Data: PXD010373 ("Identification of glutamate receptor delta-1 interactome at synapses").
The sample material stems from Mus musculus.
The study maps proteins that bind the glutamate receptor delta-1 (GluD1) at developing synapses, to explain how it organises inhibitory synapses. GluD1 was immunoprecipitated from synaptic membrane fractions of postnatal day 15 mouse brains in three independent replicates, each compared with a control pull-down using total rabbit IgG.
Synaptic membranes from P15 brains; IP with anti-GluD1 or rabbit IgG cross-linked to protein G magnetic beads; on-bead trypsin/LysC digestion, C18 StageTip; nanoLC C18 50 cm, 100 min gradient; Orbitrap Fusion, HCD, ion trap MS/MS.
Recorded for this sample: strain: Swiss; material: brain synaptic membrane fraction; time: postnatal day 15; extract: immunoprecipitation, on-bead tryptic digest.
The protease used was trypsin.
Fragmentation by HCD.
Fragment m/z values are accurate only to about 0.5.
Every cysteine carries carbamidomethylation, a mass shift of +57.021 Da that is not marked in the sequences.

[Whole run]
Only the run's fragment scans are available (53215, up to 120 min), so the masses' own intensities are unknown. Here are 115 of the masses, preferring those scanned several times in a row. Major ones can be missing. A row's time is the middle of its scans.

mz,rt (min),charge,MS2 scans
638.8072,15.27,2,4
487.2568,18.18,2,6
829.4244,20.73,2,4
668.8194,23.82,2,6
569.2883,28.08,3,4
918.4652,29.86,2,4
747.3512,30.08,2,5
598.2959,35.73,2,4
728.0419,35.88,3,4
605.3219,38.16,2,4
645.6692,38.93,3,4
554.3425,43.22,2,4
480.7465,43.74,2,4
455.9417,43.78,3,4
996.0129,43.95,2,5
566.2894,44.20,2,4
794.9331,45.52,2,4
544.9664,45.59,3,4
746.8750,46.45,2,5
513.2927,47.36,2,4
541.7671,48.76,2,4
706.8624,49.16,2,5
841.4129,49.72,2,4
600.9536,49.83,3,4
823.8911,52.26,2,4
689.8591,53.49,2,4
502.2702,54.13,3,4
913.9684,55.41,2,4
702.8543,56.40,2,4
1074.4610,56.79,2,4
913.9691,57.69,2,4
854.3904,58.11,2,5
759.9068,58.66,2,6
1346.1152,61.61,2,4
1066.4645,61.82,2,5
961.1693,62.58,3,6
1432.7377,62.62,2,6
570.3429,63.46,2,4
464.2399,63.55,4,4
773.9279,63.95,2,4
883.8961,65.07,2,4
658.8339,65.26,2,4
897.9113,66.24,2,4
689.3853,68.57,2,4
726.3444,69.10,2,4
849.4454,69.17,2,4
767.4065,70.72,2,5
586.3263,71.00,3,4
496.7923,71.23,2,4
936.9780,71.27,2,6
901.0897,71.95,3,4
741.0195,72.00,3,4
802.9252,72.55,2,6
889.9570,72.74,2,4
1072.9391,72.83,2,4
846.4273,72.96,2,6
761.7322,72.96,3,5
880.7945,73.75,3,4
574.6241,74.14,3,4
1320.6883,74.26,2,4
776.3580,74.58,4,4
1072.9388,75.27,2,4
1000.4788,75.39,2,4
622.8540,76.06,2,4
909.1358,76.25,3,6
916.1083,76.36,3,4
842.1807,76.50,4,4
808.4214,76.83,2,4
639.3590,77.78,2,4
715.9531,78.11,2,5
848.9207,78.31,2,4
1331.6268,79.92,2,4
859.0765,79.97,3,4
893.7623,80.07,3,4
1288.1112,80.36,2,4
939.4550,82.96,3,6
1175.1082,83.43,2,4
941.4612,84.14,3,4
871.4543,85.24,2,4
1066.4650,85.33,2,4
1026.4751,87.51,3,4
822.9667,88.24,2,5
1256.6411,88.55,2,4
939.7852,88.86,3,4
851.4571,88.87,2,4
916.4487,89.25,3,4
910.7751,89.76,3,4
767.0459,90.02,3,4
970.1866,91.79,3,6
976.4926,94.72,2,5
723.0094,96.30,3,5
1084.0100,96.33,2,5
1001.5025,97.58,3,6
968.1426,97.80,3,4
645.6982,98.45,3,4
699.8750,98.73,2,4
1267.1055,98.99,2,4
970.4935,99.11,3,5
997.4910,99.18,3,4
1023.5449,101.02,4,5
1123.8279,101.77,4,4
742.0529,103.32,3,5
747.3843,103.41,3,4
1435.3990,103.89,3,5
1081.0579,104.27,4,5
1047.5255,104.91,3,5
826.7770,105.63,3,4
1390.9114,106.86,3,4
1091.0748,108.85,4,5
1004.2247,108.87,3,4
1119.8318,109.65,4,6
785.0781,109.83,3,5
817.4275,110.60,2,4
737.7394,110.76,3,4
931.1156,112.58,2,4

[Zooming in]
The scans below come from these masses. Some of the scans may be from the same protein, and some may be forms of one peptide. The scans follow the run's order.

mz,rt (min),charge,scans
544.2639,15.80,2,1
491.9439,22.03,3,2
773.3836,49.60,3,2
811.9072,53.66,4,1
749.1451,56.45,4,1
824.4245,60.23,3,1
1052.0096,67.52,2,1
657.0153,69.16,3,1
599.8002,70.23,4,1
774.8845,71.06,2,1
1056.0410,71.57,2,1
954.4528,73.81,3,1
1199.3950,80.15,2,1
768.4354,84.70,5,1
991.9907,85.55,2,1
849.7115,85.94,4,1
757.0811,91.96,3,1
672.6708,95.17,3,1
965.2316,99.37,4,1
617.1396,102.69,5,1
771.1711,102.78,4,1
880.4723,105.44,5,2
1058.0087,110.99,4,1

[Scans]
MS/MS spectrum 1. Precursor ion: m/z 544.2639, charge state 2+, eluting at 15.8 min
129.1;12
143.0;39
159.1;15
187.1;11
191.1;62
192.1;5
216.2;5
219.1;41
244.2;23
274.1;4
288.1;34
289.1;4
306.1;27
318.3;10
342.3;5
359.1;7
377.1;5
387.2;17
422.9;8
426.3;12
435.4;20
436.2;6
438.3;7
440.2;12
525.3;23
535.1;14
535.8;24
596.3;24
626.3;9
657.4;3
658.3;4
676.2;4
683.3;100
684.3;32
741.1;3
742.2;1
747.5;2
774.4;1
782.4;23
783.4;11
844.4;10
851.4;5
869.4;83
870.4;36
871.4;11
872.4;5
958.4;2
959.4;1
Proposed peptides:
1) SMSVSASGHPK | very strong, 99%
Protein: MAP/microtubule affinity-regulating kinase 3 (Mark3, A0A1Y7VNZ6)
Peak assignments: 129.1 [y1-H2O], 191.1 [a2], 219.1 [b2], 244.2 [y2], 288.1 [b3-H2O], 306.1 [b3], 342.3 [y7^2+], 377.1 [a4], 387.2 [b4-H2O], 422.9 [b9^2+], 426.3 [y9-H2O^2+], 435.4 [y9^2+], 438.3 [y4], 525.3 [y5], 535.1 [p-H2O^2+], 596.3 [y6], 683.3 [y7], 684.3 [y7 isotope], 782.4 [y8], 783.4 [y8 isotope], 844.4 [b9], 851.4 [y9-H2O], 869.4 [y9], 870.4 [y9 isotope]

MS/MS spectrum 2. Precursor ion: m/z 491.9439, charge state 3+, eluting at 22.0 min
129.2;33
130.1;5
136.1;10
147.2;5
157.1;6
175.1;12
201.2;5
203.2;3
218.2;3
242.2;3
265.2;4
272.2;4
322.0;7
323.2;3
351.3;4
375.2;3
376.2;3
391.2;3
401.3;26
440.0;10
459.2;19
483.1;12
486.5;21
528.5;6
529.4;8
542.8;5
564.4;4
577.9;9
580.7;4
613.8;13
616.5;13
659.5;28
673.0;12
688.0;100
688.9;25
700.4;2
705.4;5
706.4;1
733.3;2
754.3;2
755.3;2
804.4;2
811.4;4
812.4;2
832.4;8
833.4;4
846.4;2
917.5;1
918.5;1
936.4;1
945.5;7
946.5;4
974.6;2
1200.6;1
Proposed peptides:
1) VGYVRQELKPER | very strong, 99%
Protein: Spectrin beta chain (Sptbn4, E9PX29)
Peak assignments: 129.2 [a2], 136.1 [imm Y], 175.1 [y1], 201.2 [y3^2+], 265.2 [y4^2+], 401.3 [y3 or b4-H2O], 440.0 [y10^3+], 459.2 [y11^3+], 529.4 [y4], 577.9 [y9^2+], 659.5 [y10^2+], 688.0 [y11^2+], 832.4 [b7], 833.4 [b7 isotope], 945.5 [b8], 946.5 [b8 isotope]

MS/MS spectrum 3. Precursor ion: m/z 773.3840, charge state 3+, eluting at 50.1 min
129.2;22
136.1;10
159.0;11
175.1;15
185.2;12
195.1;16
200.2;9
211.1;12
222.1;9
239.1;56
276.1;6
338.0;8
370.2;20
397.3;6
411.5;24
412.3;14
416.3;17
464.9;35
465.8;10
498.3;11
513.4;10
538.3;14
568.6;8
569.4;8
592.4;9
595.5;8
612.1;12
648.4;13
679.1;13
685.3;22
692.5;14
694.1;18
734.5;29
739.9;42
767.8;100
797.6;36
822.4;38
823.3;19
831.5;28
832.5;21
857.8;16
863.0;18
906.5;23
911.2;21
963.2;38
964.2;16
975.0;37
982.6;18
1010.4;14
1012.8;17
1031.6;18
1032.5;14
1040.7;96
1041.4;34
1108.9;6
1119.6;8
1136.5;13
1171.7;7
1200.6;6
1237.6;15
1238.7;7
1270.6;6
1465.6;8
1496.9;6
Proposed peptides:
1) THMQNIKDITSNIHFEAYR | very strong, 99%
Protein: Septin-9 (Septin9, Q80UG5)
Peak assignments: 136.1 [imm Y], 175.1 [y1], 211.1 [a2], 239.1 [b2], 338.0 [y2], 370.2 [b3], 498.3 [b4], 538.3 [y4], 568.6 [y9^2+], 612.1 [b5], 685.3 [y5], 692.5 [b12^2+], 694.1 [y17^3+], 739.9 [y18^3+ or b13-H2O^2+], 797.6 [y13^2+], 822.4 [y6], 823.3 [y6 isotope], 911.2 [y15^2+], 975.0 [y16^2+], 1031.6 [y17-H2O^2+ or y8-H2O], 1040.7 [y17^2+], 1108.9 [y18^2+], 1119.6 [y9-NH3], 1136.5 [y9], 1237.6 [y10], 1238.7 [y10 isotope], 1465.6 [y12], 1496.9 [b13]

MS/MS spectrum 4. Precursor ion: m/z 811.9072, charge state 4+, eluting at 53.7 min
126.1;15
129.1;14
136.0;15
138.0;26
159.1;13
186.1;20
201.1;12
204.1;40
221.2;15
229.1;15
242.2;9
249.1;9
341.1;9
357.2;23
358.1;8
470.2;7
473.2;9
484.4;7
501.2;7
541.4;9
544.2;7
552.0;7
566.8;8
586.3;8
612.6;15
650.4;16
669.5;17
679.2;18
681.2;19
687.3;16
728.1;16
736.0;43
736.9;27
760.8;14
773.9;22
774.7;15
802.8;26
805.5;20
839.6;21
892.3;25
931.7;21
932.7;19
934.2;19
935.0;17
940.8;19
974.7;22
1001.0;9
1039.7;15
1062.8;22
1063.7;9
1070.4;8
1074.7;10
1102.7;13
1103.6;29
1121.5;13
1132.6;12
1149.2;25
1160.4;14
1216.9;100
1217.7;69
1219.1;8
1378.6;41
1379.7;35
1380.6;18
Proposed peptides: unidentified

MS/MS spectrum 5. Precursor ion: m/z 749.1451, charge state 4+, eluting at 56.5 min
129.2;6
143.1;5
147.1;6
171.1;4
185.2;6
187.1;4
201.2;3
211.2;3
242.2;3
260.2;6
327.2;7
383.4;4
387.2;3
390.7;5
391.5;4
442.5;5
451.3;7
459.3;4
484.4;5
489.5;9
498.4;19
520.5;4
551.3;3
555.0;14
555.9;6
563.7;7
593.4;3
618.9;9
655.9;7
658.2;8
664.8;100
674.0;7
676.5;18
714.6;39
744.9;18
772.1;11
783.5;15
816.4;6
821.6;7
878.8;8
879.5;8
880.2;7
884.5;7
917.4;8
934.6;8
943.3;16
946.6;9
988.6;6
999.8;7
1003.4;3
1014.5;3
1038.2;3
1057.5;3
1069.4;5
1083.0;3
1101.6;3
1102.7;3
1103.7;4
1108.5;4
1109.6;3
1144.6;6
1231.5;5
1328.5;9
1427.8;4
Proposed peptides:
1) RLLHMESQLQDVDPGGDLATVNSQLKK selected as M+1 | very strong, 99%
Protein: Spectrin beta chain (Sptbn4, E9PX29)
Peak assignments: 147.1 [y1], 242.2 [a2], 383.4 [b3], 390.7 [b6^2+], 459.3 [y8^2+], 489.5 [b8-H2O^2+], 498.4 [b8^2+ or y4-H2O], 520.5 [b4], 551.3 [y10^2+], 555.0 [b9^2+ or b14^3+], 618.9 [b10^2+], 676.5 [b11^2+], 714.6 [y14^2+], 772.1 [y15^2+], 783.5 [b13^2+], 816.4 [y7], 821.6 [y16^2+], 878.8 [y17^2+], 917.4 [y8], 943.3 [y18^2+], 946.6 [b17^2+], 988.6 [y9], 999.8 [y19^2+], 1101.6 [y10], 1108.5 [b9], 1109.6 [b9 isotope], 1427.8 [y14]

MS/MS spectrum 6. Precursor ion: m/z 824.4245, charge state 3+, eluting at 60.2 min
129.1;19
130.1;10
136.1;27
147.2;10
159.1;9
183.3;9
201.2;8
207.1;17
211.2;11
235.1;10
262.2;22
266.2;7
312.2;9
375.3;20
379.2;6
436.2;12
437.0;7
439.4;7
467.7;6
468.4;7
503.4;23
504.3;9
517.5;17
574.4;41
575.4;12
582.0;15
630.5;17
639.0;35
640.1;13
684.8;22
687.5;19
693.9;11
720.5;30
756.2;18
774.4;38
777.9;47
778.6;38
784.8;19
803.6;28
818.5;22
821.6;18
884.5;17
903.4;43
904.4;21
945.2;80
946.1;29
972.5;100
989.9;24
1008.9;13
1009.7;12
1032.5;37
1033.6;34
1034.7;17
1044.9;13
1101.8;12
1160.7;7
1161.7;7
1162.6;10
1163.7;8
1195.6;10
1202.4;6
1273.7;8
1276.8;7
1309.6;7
Proposed peptides:
1) KHLQLEQGVENYEESIAQLSR | very strong, 99%
Protein: Spectrin beta chain (Sptbn4, E9PX29)
Peak assignments: 136.1 [imm Y], 262.2 [y2], 266.2 [b2], 375.3 [y3], 379.2 [b3], 439.4 [b7^2+], 467.7 [b8^2+], 503.4 [y4], 504.3 [y4 isotope], 517.5 [b9^2+], 574.4 [y5], 575.4 [y5 isotope], 582.0 [b10^2+], 639.0 [b11^2+], 687.5 [y6], 720.5 [b12^2+], 774.4 [y7], 784.8 [b13^2+], 818.5 [p-H2O^3+], 903.4 [y8], 904.4 [y8 isotope], 1032.5 [y9], 1162.6 [b10], 1163.7 [b10 isotope], 1195.6 [y10], 1276.8 [b11], 1309.6 [y11]

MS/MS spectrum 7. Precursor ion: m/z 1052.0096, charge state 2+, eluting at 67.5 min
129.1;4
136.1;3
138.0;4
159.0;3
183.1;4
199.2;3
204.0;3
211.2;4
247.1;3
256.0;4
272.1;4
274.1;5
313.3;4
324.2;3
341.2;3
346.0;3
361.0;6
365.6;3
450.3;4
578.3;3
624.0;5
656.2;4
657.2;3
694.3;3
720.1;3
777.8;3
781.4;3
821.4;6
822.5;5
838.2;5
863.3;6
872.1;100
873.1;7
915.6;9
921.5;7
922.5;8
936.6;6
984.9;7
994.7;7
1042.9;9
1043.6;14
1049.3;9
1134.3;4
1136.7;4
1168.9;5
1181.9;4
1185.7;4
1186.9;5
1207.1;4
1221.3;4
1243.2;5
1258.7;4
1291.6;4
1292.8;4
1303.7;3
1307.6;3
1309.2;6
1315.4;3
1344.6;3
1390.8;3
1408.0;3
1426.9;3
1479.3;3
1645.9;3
Proposed peptides:
1) DSASPPEQLELDGWKATMK | very strong, 99%
Protein: tRNA methyltransferase 10 homolog C (Trmt10c, Q3UFY8)
Peak assignments: 129.1 [y1-H2O], 159.0 [imm W], 256.0 [b3-H2O], 274.1 [b3], 361.0 [b4], 450.3 [y4], 578.3 [y5], 656.2 [a7], 821.4 [y7], 872.1 [y15^2+], 915.6 [y16^2+], 936.6 [y8], 994.7 [y18^2+], 1042.9 [p-H2O^2+], 1049.3 [y9], 1291.6 [y11], 1292.8 [y11 isotope], 1645.9 [y14]

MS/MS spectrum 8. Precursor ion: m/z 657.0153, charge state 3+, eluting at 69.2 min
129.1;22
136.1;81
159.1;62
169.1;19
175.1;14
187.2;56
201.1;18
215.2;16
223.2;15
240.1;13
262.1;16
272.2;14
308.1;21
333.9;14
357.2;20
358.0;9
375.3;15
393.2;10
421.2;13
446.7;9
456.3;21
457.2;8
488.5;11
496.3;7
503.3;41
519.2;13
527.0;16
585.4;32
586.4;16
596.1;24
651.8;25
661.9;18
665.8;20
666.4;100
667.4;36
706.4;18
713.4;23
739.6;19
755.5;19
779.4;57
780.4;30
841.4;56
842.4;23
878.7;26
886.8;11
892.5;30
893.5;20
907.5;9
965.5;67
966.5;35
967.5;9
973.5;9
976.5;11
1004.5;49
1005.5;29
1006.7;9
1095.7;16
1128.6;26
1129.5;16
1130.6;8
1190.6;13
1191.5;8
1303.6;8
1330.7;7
Proposed peptides:
1) RVSLEQQYWLYQLSR | very strong, 99%
Protein: Spectrin beta chain (Sptbn4, E9PX29)
Peak assignments: 129.1 [a1], 136.1 [imm Y], 159.1 [imm W], 175.1 [y1], 262.1 [y2], 333.9 [y5^2+], 357.2 [b6^2+ or y3-H2O], 375.3 [y3], 421.2 [b7^2+], 456.3 [b4], 457.2 [b4 isotope], 503.3 [y4], 585.4 [b5], 586.4 [b5 isotope], 596.1 [b9^2+], 666.4 [y5], 667.4 [y5 isotope], 713.4 [b6], 779.4 [y6], 780.4 [y6 isotope], 841.4 [b7], 842.4 [b7 isotope], 965.5 [y7], 966.5 [y7 isotope], 1004.5 [b8], 1005.5 [b8 isotope], 1128.6 [y8], 1129.5 [y8 isotope], 1190.6 [b9], 1191.5 [b9 isotope], 1303.6 [b10]

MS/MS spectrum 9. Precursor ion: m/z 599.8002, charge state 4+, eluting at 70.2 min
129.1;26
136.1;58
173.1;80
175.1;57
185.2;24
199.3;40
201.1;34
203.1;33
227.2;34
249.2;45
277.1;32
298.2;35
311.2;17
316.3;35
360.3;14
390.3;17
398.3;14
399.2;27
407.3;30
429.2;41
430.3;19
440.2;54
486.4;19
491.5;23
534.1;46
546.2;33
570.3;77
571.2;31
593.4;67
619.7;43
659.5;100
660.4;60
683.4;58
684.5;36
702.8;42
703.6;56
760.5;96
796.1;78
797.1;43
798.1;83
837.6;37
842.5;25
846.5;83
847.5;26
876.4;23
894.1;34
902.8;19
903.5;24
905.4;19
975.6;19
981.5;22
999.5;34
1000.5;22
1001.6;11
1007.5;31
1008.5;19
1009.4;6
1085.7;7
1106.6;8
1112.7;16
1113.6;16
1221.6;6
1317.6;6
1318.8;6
Proposed peptides:
1) DSIIYLTADSPNVMTTFKHDK | very strong, 99%
Protein: tRNA methyltransferase 10 homolog C (Trmt10c, Q3UFY8)
Peak assignments: 129.1 [y1-H2O], 136.1 [imm Y], 175.1 [a2], 203.1 [b2], 298.2 [b3-H2O], 316.3 [b3], 399.2 [y3], 429.2 [b4], 440.2 [y11^3+], 659.5 [y11^2+], 702.8 [y12^2+], 760.5 [y13^2+], 796.1 [y14^2+], 846.5 [y15^2+], 876.4 [y7], 902.8 [y16^2+], 975.6 [y17-H2O^2+], 999.5 [b18^2+], 1007.5 [y8], 1008.5 [y8 isotope], 1106.6 [y9], 1317.6 [y11], 1318.8 [y11 isotope]

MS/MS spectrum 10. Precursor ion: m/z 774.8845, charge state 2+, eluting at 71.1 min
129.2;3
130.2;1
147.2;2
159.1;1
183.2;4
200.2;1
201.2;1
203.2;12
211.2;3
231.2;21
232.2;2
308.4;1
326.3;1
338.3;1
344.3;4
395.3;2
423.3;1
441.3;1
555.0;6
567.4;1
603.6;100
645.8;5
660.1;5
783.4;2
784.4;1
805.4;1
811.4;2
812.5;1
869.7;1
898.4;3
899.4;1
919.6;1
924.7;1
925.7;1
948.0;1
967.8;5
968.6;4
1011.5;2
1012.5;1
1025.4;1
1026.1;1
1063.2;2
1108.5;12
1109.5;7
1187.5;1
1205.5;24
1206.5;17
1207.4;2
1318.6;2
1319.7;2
Proposed peptides:
1) MVLPPIDSEGDTFK | very strong, 99%
Protein: MAP/microtubule affinity-regulating kinase 3 (Mark3, A0A1Y7VNZ6)
Peak assignments: 129.2 [y1-H2O], 147.2 [y1], 203.2 [a2], 231.2 [b2], 344.3 [b3], 395.3 [y3], 555.0 [y10^2+], 603.6 [y11^2+], 660.1 [y12^2+], 783.4 [y7], 784.4 [y7 isotope], 898.4 [y8], 899.4 [y8 isotope], 1108.5 [y10], 1109.5 [y10 isotope], 1205.5 [y11], 1206.5 [y11 isotope], 1318.6 [y12], 1319.7 [y12 isotope]

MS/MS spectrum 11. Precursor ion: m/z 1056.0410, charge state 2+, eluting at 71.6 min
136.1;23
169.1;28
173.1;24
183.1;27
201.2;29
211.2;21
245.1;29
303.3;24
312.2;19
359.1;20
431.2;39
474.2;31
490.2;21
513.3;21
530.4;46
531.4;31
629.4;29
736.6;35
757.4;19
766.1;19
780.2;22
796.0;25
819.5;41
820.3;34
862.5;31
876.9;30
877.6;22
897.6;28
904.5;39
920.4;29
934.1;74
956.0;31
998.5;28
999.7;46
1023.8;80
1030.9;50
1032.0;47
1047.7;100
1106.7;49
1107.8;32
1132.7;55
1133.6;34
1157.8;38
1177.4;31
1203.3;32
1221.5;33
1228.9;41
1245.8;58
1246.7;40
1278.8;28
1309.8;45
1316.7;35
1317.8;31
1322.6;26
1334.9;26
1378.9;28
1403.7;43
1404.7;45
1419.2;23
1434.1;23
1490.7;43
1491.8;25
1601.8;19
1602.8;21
Proposed peptides:
1) LMNDFSSALNNFQVVQRK | very strong, 99%
Protein: Syntaxin-12 (Stx12, Q9ER00)
Peak assignments: 245.1 [b2], 303.3 [y2], 359.1 [b3], 431.2 [y3], 474.2 [b4], 513.3 [y4-NH3], 530.4 [y4], 629.4 [y5], 757.4 [y6], 819.5 [y14^2+], 876.9 [y15^2+], 904.5 [y7], 934.1 [y16^2+], 999.7 [y17^2+], 1132.7 [y9], 1133.6 [y9 isotope], 1245.8 [y10], 1246.7 [y10 isotope], 1316.7 [y11], 1317.8 [y11 isotope], 1403.7 [y12], 1404.7 [y12 isotope], 1490.7 [y13], 1491.8 [y13 isotope]

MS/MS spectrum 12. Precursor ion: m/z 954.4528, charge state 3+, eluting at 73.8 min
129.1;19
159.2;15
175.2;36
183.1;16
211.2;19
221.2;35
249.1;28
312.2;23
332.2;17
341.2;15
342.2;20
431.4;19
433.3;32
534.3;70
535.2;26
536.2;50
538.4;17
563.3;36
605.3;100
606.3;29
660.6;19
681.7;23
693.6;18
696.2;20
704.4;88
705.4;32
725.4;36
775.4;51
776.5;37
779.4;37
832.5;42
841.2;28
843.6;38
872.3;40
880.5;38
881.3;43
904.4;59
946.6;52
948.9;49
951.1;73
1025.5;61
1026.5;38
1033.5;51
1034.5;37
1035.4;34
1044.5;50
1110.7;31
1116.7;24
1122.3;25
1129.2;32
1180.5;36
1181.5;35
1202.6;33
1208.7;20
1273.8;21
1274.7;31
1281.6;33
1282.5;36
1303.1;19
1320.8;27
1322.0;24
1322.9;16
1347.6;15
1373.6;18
Proposed peptides:
1) LDSEASAHTLPEDTLTFEEAVATNSGR | very strong, 99%
Protein: Voltage-dependent N-type calcium channel subunit alpha-1B (Cacna1b, O55017)
Peak assignments: 175.2 [y1], 211.2 [b2-H2O], 433.3 [y4], 534.3 [y5], 535.2 [y5 isotope], 605.3 [y6], 606.3 [y6 isotope], 704.4 [y7], 705.4 [y7 isotope], 775.4 [y8], 832.5 [b16-H2O^2+], 841.2 [b16^2+], 904.4 [y9], 1025.5 [b10], 1026.5 [b10 isotope], 1033.5 [y10], 1034.5 [y10 isotope], 1044.5 [b19^2+], 1129.2 [b21^2+], 1180.5 [y11], 1273.8 [y24^2+], 1281.6 [y12]

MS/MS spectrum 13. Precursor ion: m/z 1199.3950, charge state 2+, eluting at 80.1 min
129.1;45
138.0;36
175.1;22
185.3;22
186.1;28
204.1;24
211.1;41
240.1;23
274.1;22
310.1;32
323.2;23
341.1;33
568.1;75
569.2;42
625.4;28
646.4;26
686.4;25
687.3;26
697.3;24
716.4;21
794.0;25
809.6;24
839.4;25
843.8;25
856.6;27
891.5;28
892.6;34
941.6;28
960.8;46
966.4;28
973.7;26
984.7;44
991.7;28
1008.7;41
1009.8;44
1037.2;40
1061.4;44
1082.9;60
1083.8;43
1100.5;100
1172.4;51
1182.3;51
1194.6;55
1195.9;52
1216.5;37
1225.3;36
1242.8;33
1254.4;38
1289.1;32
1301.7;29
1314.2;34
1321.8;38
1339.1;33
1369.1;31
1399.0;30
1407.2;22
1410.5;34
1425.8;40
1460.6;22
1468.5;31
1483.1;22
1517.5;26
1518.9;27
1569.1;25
Proposed peptides: no reliable match

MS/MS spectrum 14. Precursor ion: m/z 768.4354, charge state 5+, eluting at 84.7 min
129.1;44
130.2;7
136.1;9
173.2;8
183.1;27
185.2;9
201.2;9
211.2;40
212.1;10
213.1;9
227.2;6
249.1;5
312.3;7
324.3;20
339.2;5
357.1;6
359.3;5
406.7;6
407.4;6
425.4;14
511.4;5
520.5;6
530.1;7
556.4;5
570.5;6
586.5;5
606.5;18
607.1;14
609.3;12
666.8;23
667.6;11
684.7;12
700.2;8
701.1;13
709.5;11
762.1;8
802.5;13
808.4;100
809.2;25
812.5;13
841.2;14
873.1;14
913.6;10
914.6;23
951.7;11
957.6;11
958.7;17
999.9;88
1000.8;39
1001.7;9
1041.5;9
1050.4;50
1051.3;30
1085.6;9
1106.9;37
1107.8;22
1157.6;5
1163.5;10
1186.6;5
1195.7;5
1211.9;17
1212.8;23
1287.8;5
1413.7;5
Proposed peptides:
1) GAKPPSVEDGFQTVPLITPLEVNHLQLAAPEKVIVK selected as M+3 | strong, 90%
Protein: Neuronal vesicle trafficking-associated protein 2 (Nsg2, P47759)
Peak assignments: 359.3 [y3], 406.7 [y7^2+], 586.5 [y5], 609.3 [a7], 666.8 [y18^3+], 808.4 [y22^3+], 812.5 [y7], 999.9 [y18^2+], 1050.4 [y19^2+], 1085.6 [b11], 1106.9 [y20^2+], 1163.5 [y21^2+], 1186.6 [b23-H2O^2+], 1211.9 [y22^2+], 1413.7 [b14]

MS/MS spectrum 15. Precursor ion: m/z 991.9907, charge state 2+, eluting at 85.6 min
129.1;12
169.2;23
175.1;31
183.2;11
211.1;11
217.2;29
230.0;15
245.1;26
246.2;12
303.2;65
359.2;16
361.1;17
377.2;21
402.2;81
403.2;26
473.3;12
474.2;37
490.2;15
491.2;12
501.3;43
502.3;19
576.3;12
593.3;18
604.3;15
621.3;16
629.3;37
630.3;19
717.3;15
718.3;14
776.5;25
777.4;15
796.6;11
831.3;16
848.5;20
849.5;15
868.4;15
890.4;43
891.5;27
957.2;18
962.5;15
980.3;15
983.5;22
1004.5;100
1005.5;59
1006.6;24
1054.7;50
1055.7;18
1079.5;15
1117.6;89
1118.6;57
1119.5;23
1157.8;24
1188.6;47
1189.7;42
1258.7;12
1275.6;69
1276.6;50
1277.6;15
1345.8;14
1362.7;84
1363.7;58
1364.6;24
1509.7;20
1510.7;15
Compared with scan 11, the neutral mass is about 128.10 Da lighter. Shared peaks include scan 11's b2, b3 and b4. Moved by the same mass: scan 11's y2 to 175.1 (y1 here), y3 to 303.2 (y2 here), y4 to 402.2 (y3 here), y5 to 501.3 (y4 here), y6 to 629.3 (y5 here).
Proposed peptides:
1) LMNDFSSALNNFQVVQR | very strong, 99%
Protein: Syntaxin-12 (Stx12, Q9ER00)
Peak assignments: 175.1 [y1], 217.2 [a2], 245.1 [b2], 303.2 [y2], 359.2 [b3], 402.2 [y3], 403.2 [y3 isotope], 474.2 [b4], 501.3 [y4], 502.3 [y4 isotope], 593.3 [a5], 604.3 [b5-NH3], 621.3 [b5], 629.3 [y5], 630.3 [y5 isotope], 776.5 [y6], 890.4 [y7], 891.5 [y7 isotope], 962.5 [b9-NH3], 1004.5 [y8], 1005.5 [y8 isotope], 1117.6 [y9], 1118.6 [y9 isotope], 1188.6 [y10], 1189.7 [y10 isotope], 1258.7 [y11-NH3], 1275.6 [y11], 1276.6 [y11 isotope], 1362.7 [y12], 1363.7 [y12 isotope], 1509.7 [y13], 1510.7 [y13 isotope]

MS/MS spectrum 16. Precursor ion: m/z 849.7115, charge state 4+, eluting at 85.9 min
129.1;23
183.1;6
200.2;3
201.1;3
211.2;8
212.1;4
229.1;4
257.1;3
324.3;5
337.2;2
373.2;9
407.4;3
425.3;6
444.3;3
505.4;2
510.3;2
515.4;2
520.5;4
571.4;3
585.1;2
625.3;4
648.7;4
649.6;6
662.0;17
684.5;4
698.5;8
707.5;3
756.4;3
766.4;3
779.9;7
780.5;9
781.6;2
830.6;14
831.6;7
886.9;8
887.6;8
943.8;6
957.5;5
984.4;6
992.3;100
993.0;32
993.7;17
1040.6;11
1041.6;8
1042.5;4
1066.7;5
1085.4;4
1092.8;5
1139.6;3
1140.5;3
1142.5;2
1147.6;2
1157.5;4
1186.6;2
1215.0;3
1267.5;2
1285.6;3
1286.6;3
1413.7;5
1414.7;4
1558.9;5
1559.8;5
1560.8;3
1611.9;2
Proposed peptides:
1) GAKPPSVEDGFQTVPLITPLEVNHLQLAAPEK | very strong, 98%
Protein: Neuronal vesicle trafficking-associated protein 2 (Nsg2, P47759)
Peak assignments: 229.1 [a3], 257.1 [b3], 337.2 [b4-NH3], 373.2 [y3], 444.3 [y4], 515.4 [y5], 662.0 [y18^3+], 707.5 [b14^2+], 756.4 [y7], 766.4 [b8], 830.6 [y15^2+], 943.8 [y17^2+], 992.3 [y18^2+], 1085.4 [b11], 1413.7 [b14], 1414.7 [b14 isotope], 1558.9 [y14], 1559.8 [y14 isotope]

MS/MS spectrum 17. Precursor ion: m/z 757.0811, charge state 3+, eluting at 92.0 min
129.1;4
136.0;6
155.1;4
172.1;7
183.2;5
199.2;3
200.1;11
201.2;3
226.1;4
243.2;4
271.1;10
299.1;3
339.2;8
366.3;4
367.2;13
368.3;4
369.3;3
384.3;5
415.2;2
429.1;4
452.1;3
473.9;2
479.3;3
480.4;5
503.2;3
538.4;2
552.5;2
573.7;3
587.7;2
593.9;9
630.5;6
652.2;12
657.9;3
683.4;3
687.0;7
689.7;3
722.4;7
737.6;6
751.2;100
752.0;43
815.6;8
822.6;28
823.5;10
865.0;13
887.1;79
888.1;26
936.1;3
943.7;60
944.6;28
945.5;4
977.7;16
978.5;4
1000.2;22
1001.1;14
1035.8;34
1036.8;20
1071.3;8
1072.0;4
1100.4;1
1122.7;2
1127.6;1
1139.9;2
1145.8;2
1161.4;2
Proposed peptides:
1) QAALLEEAALLAERFPAQATR | very strong, 99%
Protein: Spectrin beta chain (Sptbn4, E9PX29)
Peak assignments: 172.1 [a2], 200.1 [b2], 243.2 [a3], 271.1 [b3], 366.3 [b4-H2O], 367.2 [b4-NH3], 368.3 [b4-NH3 isotope], 384.3 [b4], 473.9 [y8^2+], 479.3 [b5-H2O], 538.4 [y9^2+], 630.5 [y11^2+], 687.0 [y12^2+], 722.4 [y13^2+], 751.2 [p-H2O^3+], 822.6 [y15^2+], 887.1 [y16^2+], 943.7 [y17^2+], 1000.2 [y18^2+], 1035.8 [y19^2+], 1071.3 [y20^2+]

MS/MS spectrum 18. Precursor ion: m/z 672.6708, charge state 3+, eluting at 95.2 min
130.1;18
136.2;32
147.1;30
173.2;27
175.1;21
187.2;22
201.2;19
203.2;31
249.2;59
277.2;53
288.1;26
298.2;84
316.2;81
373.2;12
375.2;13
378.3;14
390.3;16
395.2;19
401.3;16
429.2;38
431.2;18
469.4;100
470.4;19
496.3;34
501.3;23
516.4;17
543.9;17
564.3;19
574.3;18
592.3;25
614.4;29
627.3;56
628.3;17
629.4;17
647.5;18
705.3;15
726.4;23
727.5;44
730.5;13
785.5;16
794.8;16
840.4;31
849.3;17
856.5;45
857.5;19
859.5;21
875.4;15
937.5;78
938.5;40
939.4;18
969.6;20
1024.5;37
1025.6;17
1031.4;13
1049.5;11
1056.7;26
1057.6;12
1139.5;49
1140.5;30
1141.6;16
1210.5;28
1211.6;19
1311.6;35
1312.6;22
Compared with scan 9, the neutral mass is about 380.18 Da lighter. Recurring here: scan 9's b2, b3 and b4. Moved by the same mass, divided by the ion's charge: scan 9's y7 to 496.3 (y4 here), y8 to 627.3 (y5 here), y9 to 726.4 (y6 here), y11 to 937.5 (y8 here), y11^2+ to 469.4 (y8^2+ here).
Proposed peptides:
1) DSIIYLTADSPNVMTTFK | very strong, 99%
Protein: tRNA methyltransferase 10 homolog C (Trmt10c, Q3UFY8)
Peak assignments: 130.1 [y1-NH3], 136.2 [imm Y], 147.1 [y1], 175.1 [a2], 203.2 [b2], 288.1 [a3], 298.2 [b3-H2O], 316.2 [b3], 378.3 [y3-NH3], 395.2 [y3], 401.3 [a4], 429.2 [b4], 469.4 [y8^2+], 496.3 [y4], 564.3 [a5], 574.3 [b5-H2O], 592.3 [b5], 627.3 [y5], 628.3 [y5 isotope], 647.5 [y12-H2O^2+], 705.3 [b6], 726.4 [y6], 785.5 [y14-H2O^2+], 794.8 [y14^2+], 840.4 [y7], 859.5 [b8-H2O], 937.5 [y8], 938.5 [y8 isotope], 1024.5 [y9], 1025.6 [y9 isotope], 1139.5 [y10], 1140.5 [y10 isotope], 1210.5 [y11], 1211.6 [y11 isotope], 1311.6 [y12], 1312.6 [y12 isotope]

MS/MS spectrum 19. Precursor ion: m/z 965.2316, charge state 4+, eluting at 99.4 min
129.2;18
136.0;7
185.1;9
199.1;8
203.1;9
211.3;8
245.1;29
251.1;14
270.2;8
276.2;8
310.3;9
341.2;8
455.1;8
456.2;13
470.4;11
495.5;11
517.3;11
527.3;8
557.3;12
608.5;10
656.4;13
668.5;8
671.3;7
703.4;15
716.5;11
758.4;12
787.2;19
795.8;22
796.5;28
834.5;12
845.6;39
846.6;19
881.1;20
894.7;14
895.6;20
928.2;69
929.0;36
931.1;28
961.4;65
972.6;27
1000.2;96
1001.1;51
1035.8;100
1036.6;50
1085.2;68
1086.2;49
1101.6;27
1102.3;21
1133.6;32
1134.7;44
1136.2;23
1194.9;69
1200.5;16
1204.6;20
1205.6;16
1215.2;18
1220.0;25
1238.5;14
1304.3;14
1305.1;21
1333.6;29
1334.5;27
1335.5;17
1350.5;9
Proposed peptides:
1) [Gln->pyro-Glu]-QVDELEHWIAEKEVVAGSPELGQDFEHVSVLQEK | very strong, 99%
Protein: Spectrin beta chain (Sptbn4, E9PX29)
Peak assignments: 129.2 [y1-H2O], 211.3 [b2], 276.2 [y2], 455.1 [b4], 470.4 [y8^2+], 517.3 [y4], 608.5 [y10^2+], 703.4 [y6], 758.4 [y13^2+], 834.5 [b7], 845.6 [b14^2+], 928.2 [y16^2+], 1000.2 [y18^2+], 1035.8 [y19^2+], 1085.2 [y20^2+], 1133.6 [b9], 1134.7 [y21^2+], 1194.9 [b32^3+], 1200.5 [b22^2+], 1204.6 [b10], 1205.6 [b10 isotope], 1333.6 [b11], 1334.5 [b11 isotope]

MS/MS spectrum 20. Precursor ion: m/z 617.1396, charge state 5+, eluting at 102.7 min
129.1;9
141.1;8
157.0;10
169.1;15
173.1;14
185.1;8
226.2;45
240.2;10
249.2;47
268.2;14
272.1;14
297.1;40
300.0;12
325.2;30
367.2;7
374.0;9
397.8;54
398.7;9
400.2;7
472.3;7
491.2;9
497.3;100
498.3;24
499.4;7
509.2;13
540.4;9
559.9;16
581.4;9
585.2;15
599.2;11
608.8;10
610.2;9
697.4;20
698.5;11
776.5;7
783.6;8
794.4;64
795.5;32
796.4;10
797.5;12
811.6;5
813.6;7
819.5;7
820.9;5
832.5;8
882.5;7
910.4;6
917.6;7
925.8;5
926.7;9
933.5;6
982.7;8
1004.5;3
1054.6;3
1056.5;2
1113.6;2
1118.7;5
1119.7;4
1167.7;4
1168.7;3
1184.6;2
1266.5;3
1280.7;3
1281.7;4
Proposed peptides:
1) ATLADIVEQLQEKEAGPGIPAGVPSLPQPR | very strong, 99%
Protein: Spectrin beta chain (Sptbn4, E9PX29)
Peak assignments: 157.0 [y1-H2O], 173.1 [b2], 249.2 [y4^2+], 268.2 [b3-H2O], 272.1 [y2], 397.8 [y7^2+], 400.2 [y3], 472.3 [b5], 497.3 [y4], 498.3 [y4 isotope], 559.9 [y11^2+], 585.2 [b6 or y18-H2O^3+], 697.4 [y6], 698.5 [y6 isotope], 794.4 [y7], 795.5 [y7 isotope], 820.9 [b15^2+], 925.8 [b18^2+], 933.5 [y9-NH3], 982.7 [b19^2+], 1054.6 [b10], 1118.7 [y11], 1119.7 [y11 isotope]

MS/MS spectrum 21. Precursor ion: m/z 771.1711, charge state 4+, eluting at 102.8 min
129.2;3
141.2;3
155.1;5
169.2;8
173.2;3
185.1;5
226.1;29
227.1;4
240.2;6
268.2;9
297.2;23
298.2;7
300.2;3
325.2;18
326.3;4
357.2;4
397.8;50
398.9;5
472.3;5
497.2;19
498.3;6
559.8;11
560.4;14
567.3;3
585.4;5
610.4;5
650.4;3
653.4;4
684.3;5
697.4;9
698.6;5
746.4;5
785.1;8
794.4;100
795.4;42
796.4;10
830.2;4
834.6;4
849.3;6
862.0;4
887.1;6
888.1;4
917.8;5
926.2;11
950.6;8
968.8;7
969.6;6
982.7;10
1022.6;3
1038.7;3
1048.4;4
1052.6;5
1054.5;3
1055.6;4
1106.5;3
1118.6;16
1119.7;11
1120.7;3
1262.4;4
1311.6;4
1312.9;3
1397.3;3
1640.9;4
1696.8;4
Same neutral mass as scan 20, in a different charge state and at about the same time. Recurring here: scan 20's b18^2+, b19^2+, y4, y6, y7, y7^2+, y11 and y11^2+.
Proposed peptides:
1) ATLADIVEQLQEKEAGPGIPAGVPSLPQPR | very strong, 99%
Protein: Spectrin beta chain (Sptbn4, E9PX29)
Peak assignments: 155.1 [b2-H2O], 173.2 [b2], 268.2 [b3-H2O], 357.2 [b4], 397.8 [y7^2+], 472.3 [b5], 497.2 [y4], 498.3 [y4 isotope], 559.8 [y11^2+], 567.3 [b6-H2O], 585.4 [b6], 610.4 [y5], 697.4 [y6], 698.6 [y6 isotope], 785.1 [b14^2+], 794.4 [y7], 795.4 [y7 isotope], 926.2 [b18^2+], 982.7 [b19^2+], 1054.5 [b10], 1118.6 [y11], 1119.7 [y11 isotope], 1311.6 [b12], 1696.8 [b16]

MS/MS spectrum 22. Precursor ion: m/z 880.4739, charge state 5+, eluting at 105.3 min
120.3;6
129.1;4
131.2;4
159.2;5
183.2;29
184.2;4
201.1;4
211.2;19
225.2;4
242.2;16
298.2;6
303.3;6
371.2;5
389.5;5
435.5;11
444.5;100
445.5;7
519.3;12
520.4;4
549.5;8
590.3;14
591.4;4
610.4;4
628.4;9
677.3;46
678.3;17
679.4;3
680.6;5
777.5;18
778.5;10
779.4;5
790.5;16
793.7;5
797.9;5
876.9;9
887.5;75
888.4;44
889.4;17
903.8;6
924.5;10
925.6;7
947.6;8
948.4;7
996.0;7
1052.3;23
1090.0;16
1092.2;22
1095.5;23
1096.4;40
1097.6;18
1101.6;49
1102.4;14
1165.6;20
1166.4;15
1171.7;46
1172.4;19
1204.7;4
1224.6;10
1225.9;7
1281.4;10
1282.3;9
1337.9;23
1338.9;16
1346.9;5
Proposed peptides:
1) LQENLQQLQHSTNQLAKETNELLKELGSLPLPLSASEQR | strong, 90%
Protein: Syntaxin-12 (Stx12, Q9ER00)
Peak assignments: 225.2 [b2-NH3], 242.2 [b2], 303.3 [y2], 371.2 [b3], 444.5 [y8^2+], 519.3 [y4], 520.4 [y4 isotope], 549.5 [y10^2+], 590.3 [y5], 591.4 [y5 isotope], 677.3 [y6], 678.3 [y6 isotope], 790.5 [y7], 876.9 [p-H2O^5+], 887.5 [y8], 888.4 [y8 isotope], 924.5 [b16^2+], 1095.5 [b9 or b29-H2O^3+], 1101.6 [b29^3+], 1171.7 [b31^3+], 1224.6 [b21^2+], 1281.4 [b22^2+], 1337.9 [b23^2+]

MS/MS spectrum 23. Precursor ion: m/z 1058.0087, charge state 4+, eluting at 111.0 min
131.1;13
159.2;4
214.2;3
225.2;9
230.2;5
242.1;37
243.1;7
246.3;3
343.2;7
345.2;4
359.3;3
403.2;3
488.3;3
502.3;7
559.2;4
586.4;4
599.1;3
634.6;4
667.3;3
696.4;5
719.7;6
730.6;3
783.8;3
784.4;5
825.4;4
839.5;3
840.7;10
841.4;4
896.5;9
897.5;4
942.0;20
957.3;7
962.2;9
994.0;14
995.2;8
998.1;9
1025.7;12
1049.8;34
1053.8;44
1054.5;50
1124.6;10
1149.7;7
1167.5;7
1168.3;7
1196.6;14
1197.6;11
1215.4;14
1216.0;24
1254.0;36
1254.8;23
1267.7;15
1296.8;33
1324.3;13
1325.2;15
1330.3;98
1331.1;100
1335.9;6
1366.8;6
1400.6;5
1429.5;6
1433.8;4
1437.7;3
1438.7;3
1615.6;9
Proposed peptides:
1) LQTQDGSEFLLQAKDEEEMNGWLEAVANSVAEHAEIAR | very strong, 99%
Protein: Spectrin beta chain (Sptbn4, E9PX29)
Peak assignments: 159.2 [imm W], 214.2 [a2], 225.2 [b2-NH3], 242.1 [b2], 246.3 [y2], 343.2 [b3], 359.3 [y3], 488.3 [y4], 559.2 [y5], 586.4 [b5], 599.1 [y11^2+], 634.6 [y12^2+], 696.4 [y6], 719.7 [y14^2+], 730.6 [b7], 825.4 [y7], 840.7 [y16^2+], 896.5 [y8], 897.5 [y8 isotope], 957.3 [y26^3+], 962.2 [y18^2+], 994.0 [y27-H2O^3+], 1053.8 [p-H2O^4+], 1124.6 [y30^3+], 1167.5 [y31^3+], 1196.6 [y11], 1197.6 [y11 isotope], 1215.4 [y33^3+], 1254.0 [y34^3+], 1267.7 [y12], 1330.3 [y36^3+], 1335.9 [y24^2+], 1366.8 [y13], 1437.7 [y14], 1438.7 [y14 isotope]

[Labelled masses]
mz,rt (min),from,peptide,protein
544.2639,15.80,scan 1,SMSVSASGHPK,Mark3
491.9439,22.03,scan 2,VGYVRQELKPER,Sptbn4
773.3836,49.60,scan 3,THMQNIKDITSNIHFEAYR,Septin9
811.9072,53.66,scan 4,unknown,-
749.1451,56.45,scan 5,RLLHMESQLQDVDPGGDLATVNSQLKK selected as M+1,Sptbn4
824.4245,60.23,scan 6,KHLQLEQGVENYEESIAQLSR,Sptbn4
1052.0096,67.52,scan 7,DSASPPEQLELDGWKATMK,Trmt10c
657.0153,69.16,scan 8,RVSLEQQYWLYQLSR,Sptbn4
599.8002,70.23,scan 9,DSIIYLTADSPNVMTTFKHDK,Trmt10c
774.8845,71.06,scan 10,MVLPPIDSEGDTFK,Mark3
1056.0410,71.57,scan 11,LMNDFSSALNNFQVVQRK,Stx12
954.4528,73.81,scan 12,LDSEASAHTLPEDTLTFEEAVATNSGR,Cacna1b
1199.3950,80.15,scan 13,unknown,-
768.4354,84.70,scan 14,GAKPPSVEDGFQTVPLITPLEVNHLQLAAPEKVIVK selected as M+3,Nsg2
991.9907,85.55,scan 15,LMNDFSSALNNFQVVQR,Stx12
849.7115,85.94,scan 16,GAKPPSVEDGFQTVPLITPLEVNHLQLAAPEK,Nsg2
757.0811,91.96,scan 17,QAALLEEAALLAERFPAQATR,Sptbn4
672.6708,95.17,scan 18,DSIIYLTADSPNVMTTFK,Trmt10c
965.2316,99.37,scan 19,[Gln->pyro-Glu]-QVDELEHWIAEKEVVAGSPELGQDFEHVSVLQEK,Sptbn4
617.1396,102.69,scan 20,ATLADIVEQLQEKEAGPGIPAGVPSLPQPR,Sptbn4
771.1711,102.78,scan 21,ATLADIVEQLQEKEAGPGIPAGVPSLPQPR,Sptbn4
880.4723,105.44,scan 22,LQENLQQLQHSTNQLAKETNELLKELGSLPLPLSASEQR,Stx12
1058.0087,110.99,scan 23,LQTQDGSEFLLQAKDEEEMNGWLEAVANSVAEHAEIAR,Sptbn4

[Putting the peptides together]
- Scans 1 and 10: 2 peptides of MAP/microtubule affinity-regulating kinase 3 (Mark3, A0A1Y7VNZ6). These scans cover residues 556-580 of its 797 residues.
- Scans 2, 5, 6, 8, 17, 19, 20, 21 and 23: 8 peptides of Spectrin beta chain (Sptbn4, E9PX29). These scans cover residues 1034-1054, 1421-1447, 1658-1678, 1716-1764, 2172-2183, 2317-2346 and 2494-2531 of its 2561 residues.
- Scans 7, 9 and 18: 3 peptides of tRNA methyltransferase 10 homolog C (Trmt10c, Q3UFY8). These scans cover residues 49-67 and 280-300 of its 414 residues.
- Scans 11, 15 and 22: 3 peptides of Syntaxin-12 (Stx12, Q9ER00). These scans cover residues 59-97 and 106-123 of its 274 residues.
- Scans 14 and 16: 2 peptides of Neuronal vesicle trafficking-associated protein 2 (Nsg2, P47759). These scans cover residues 12-47 of its 171 residues.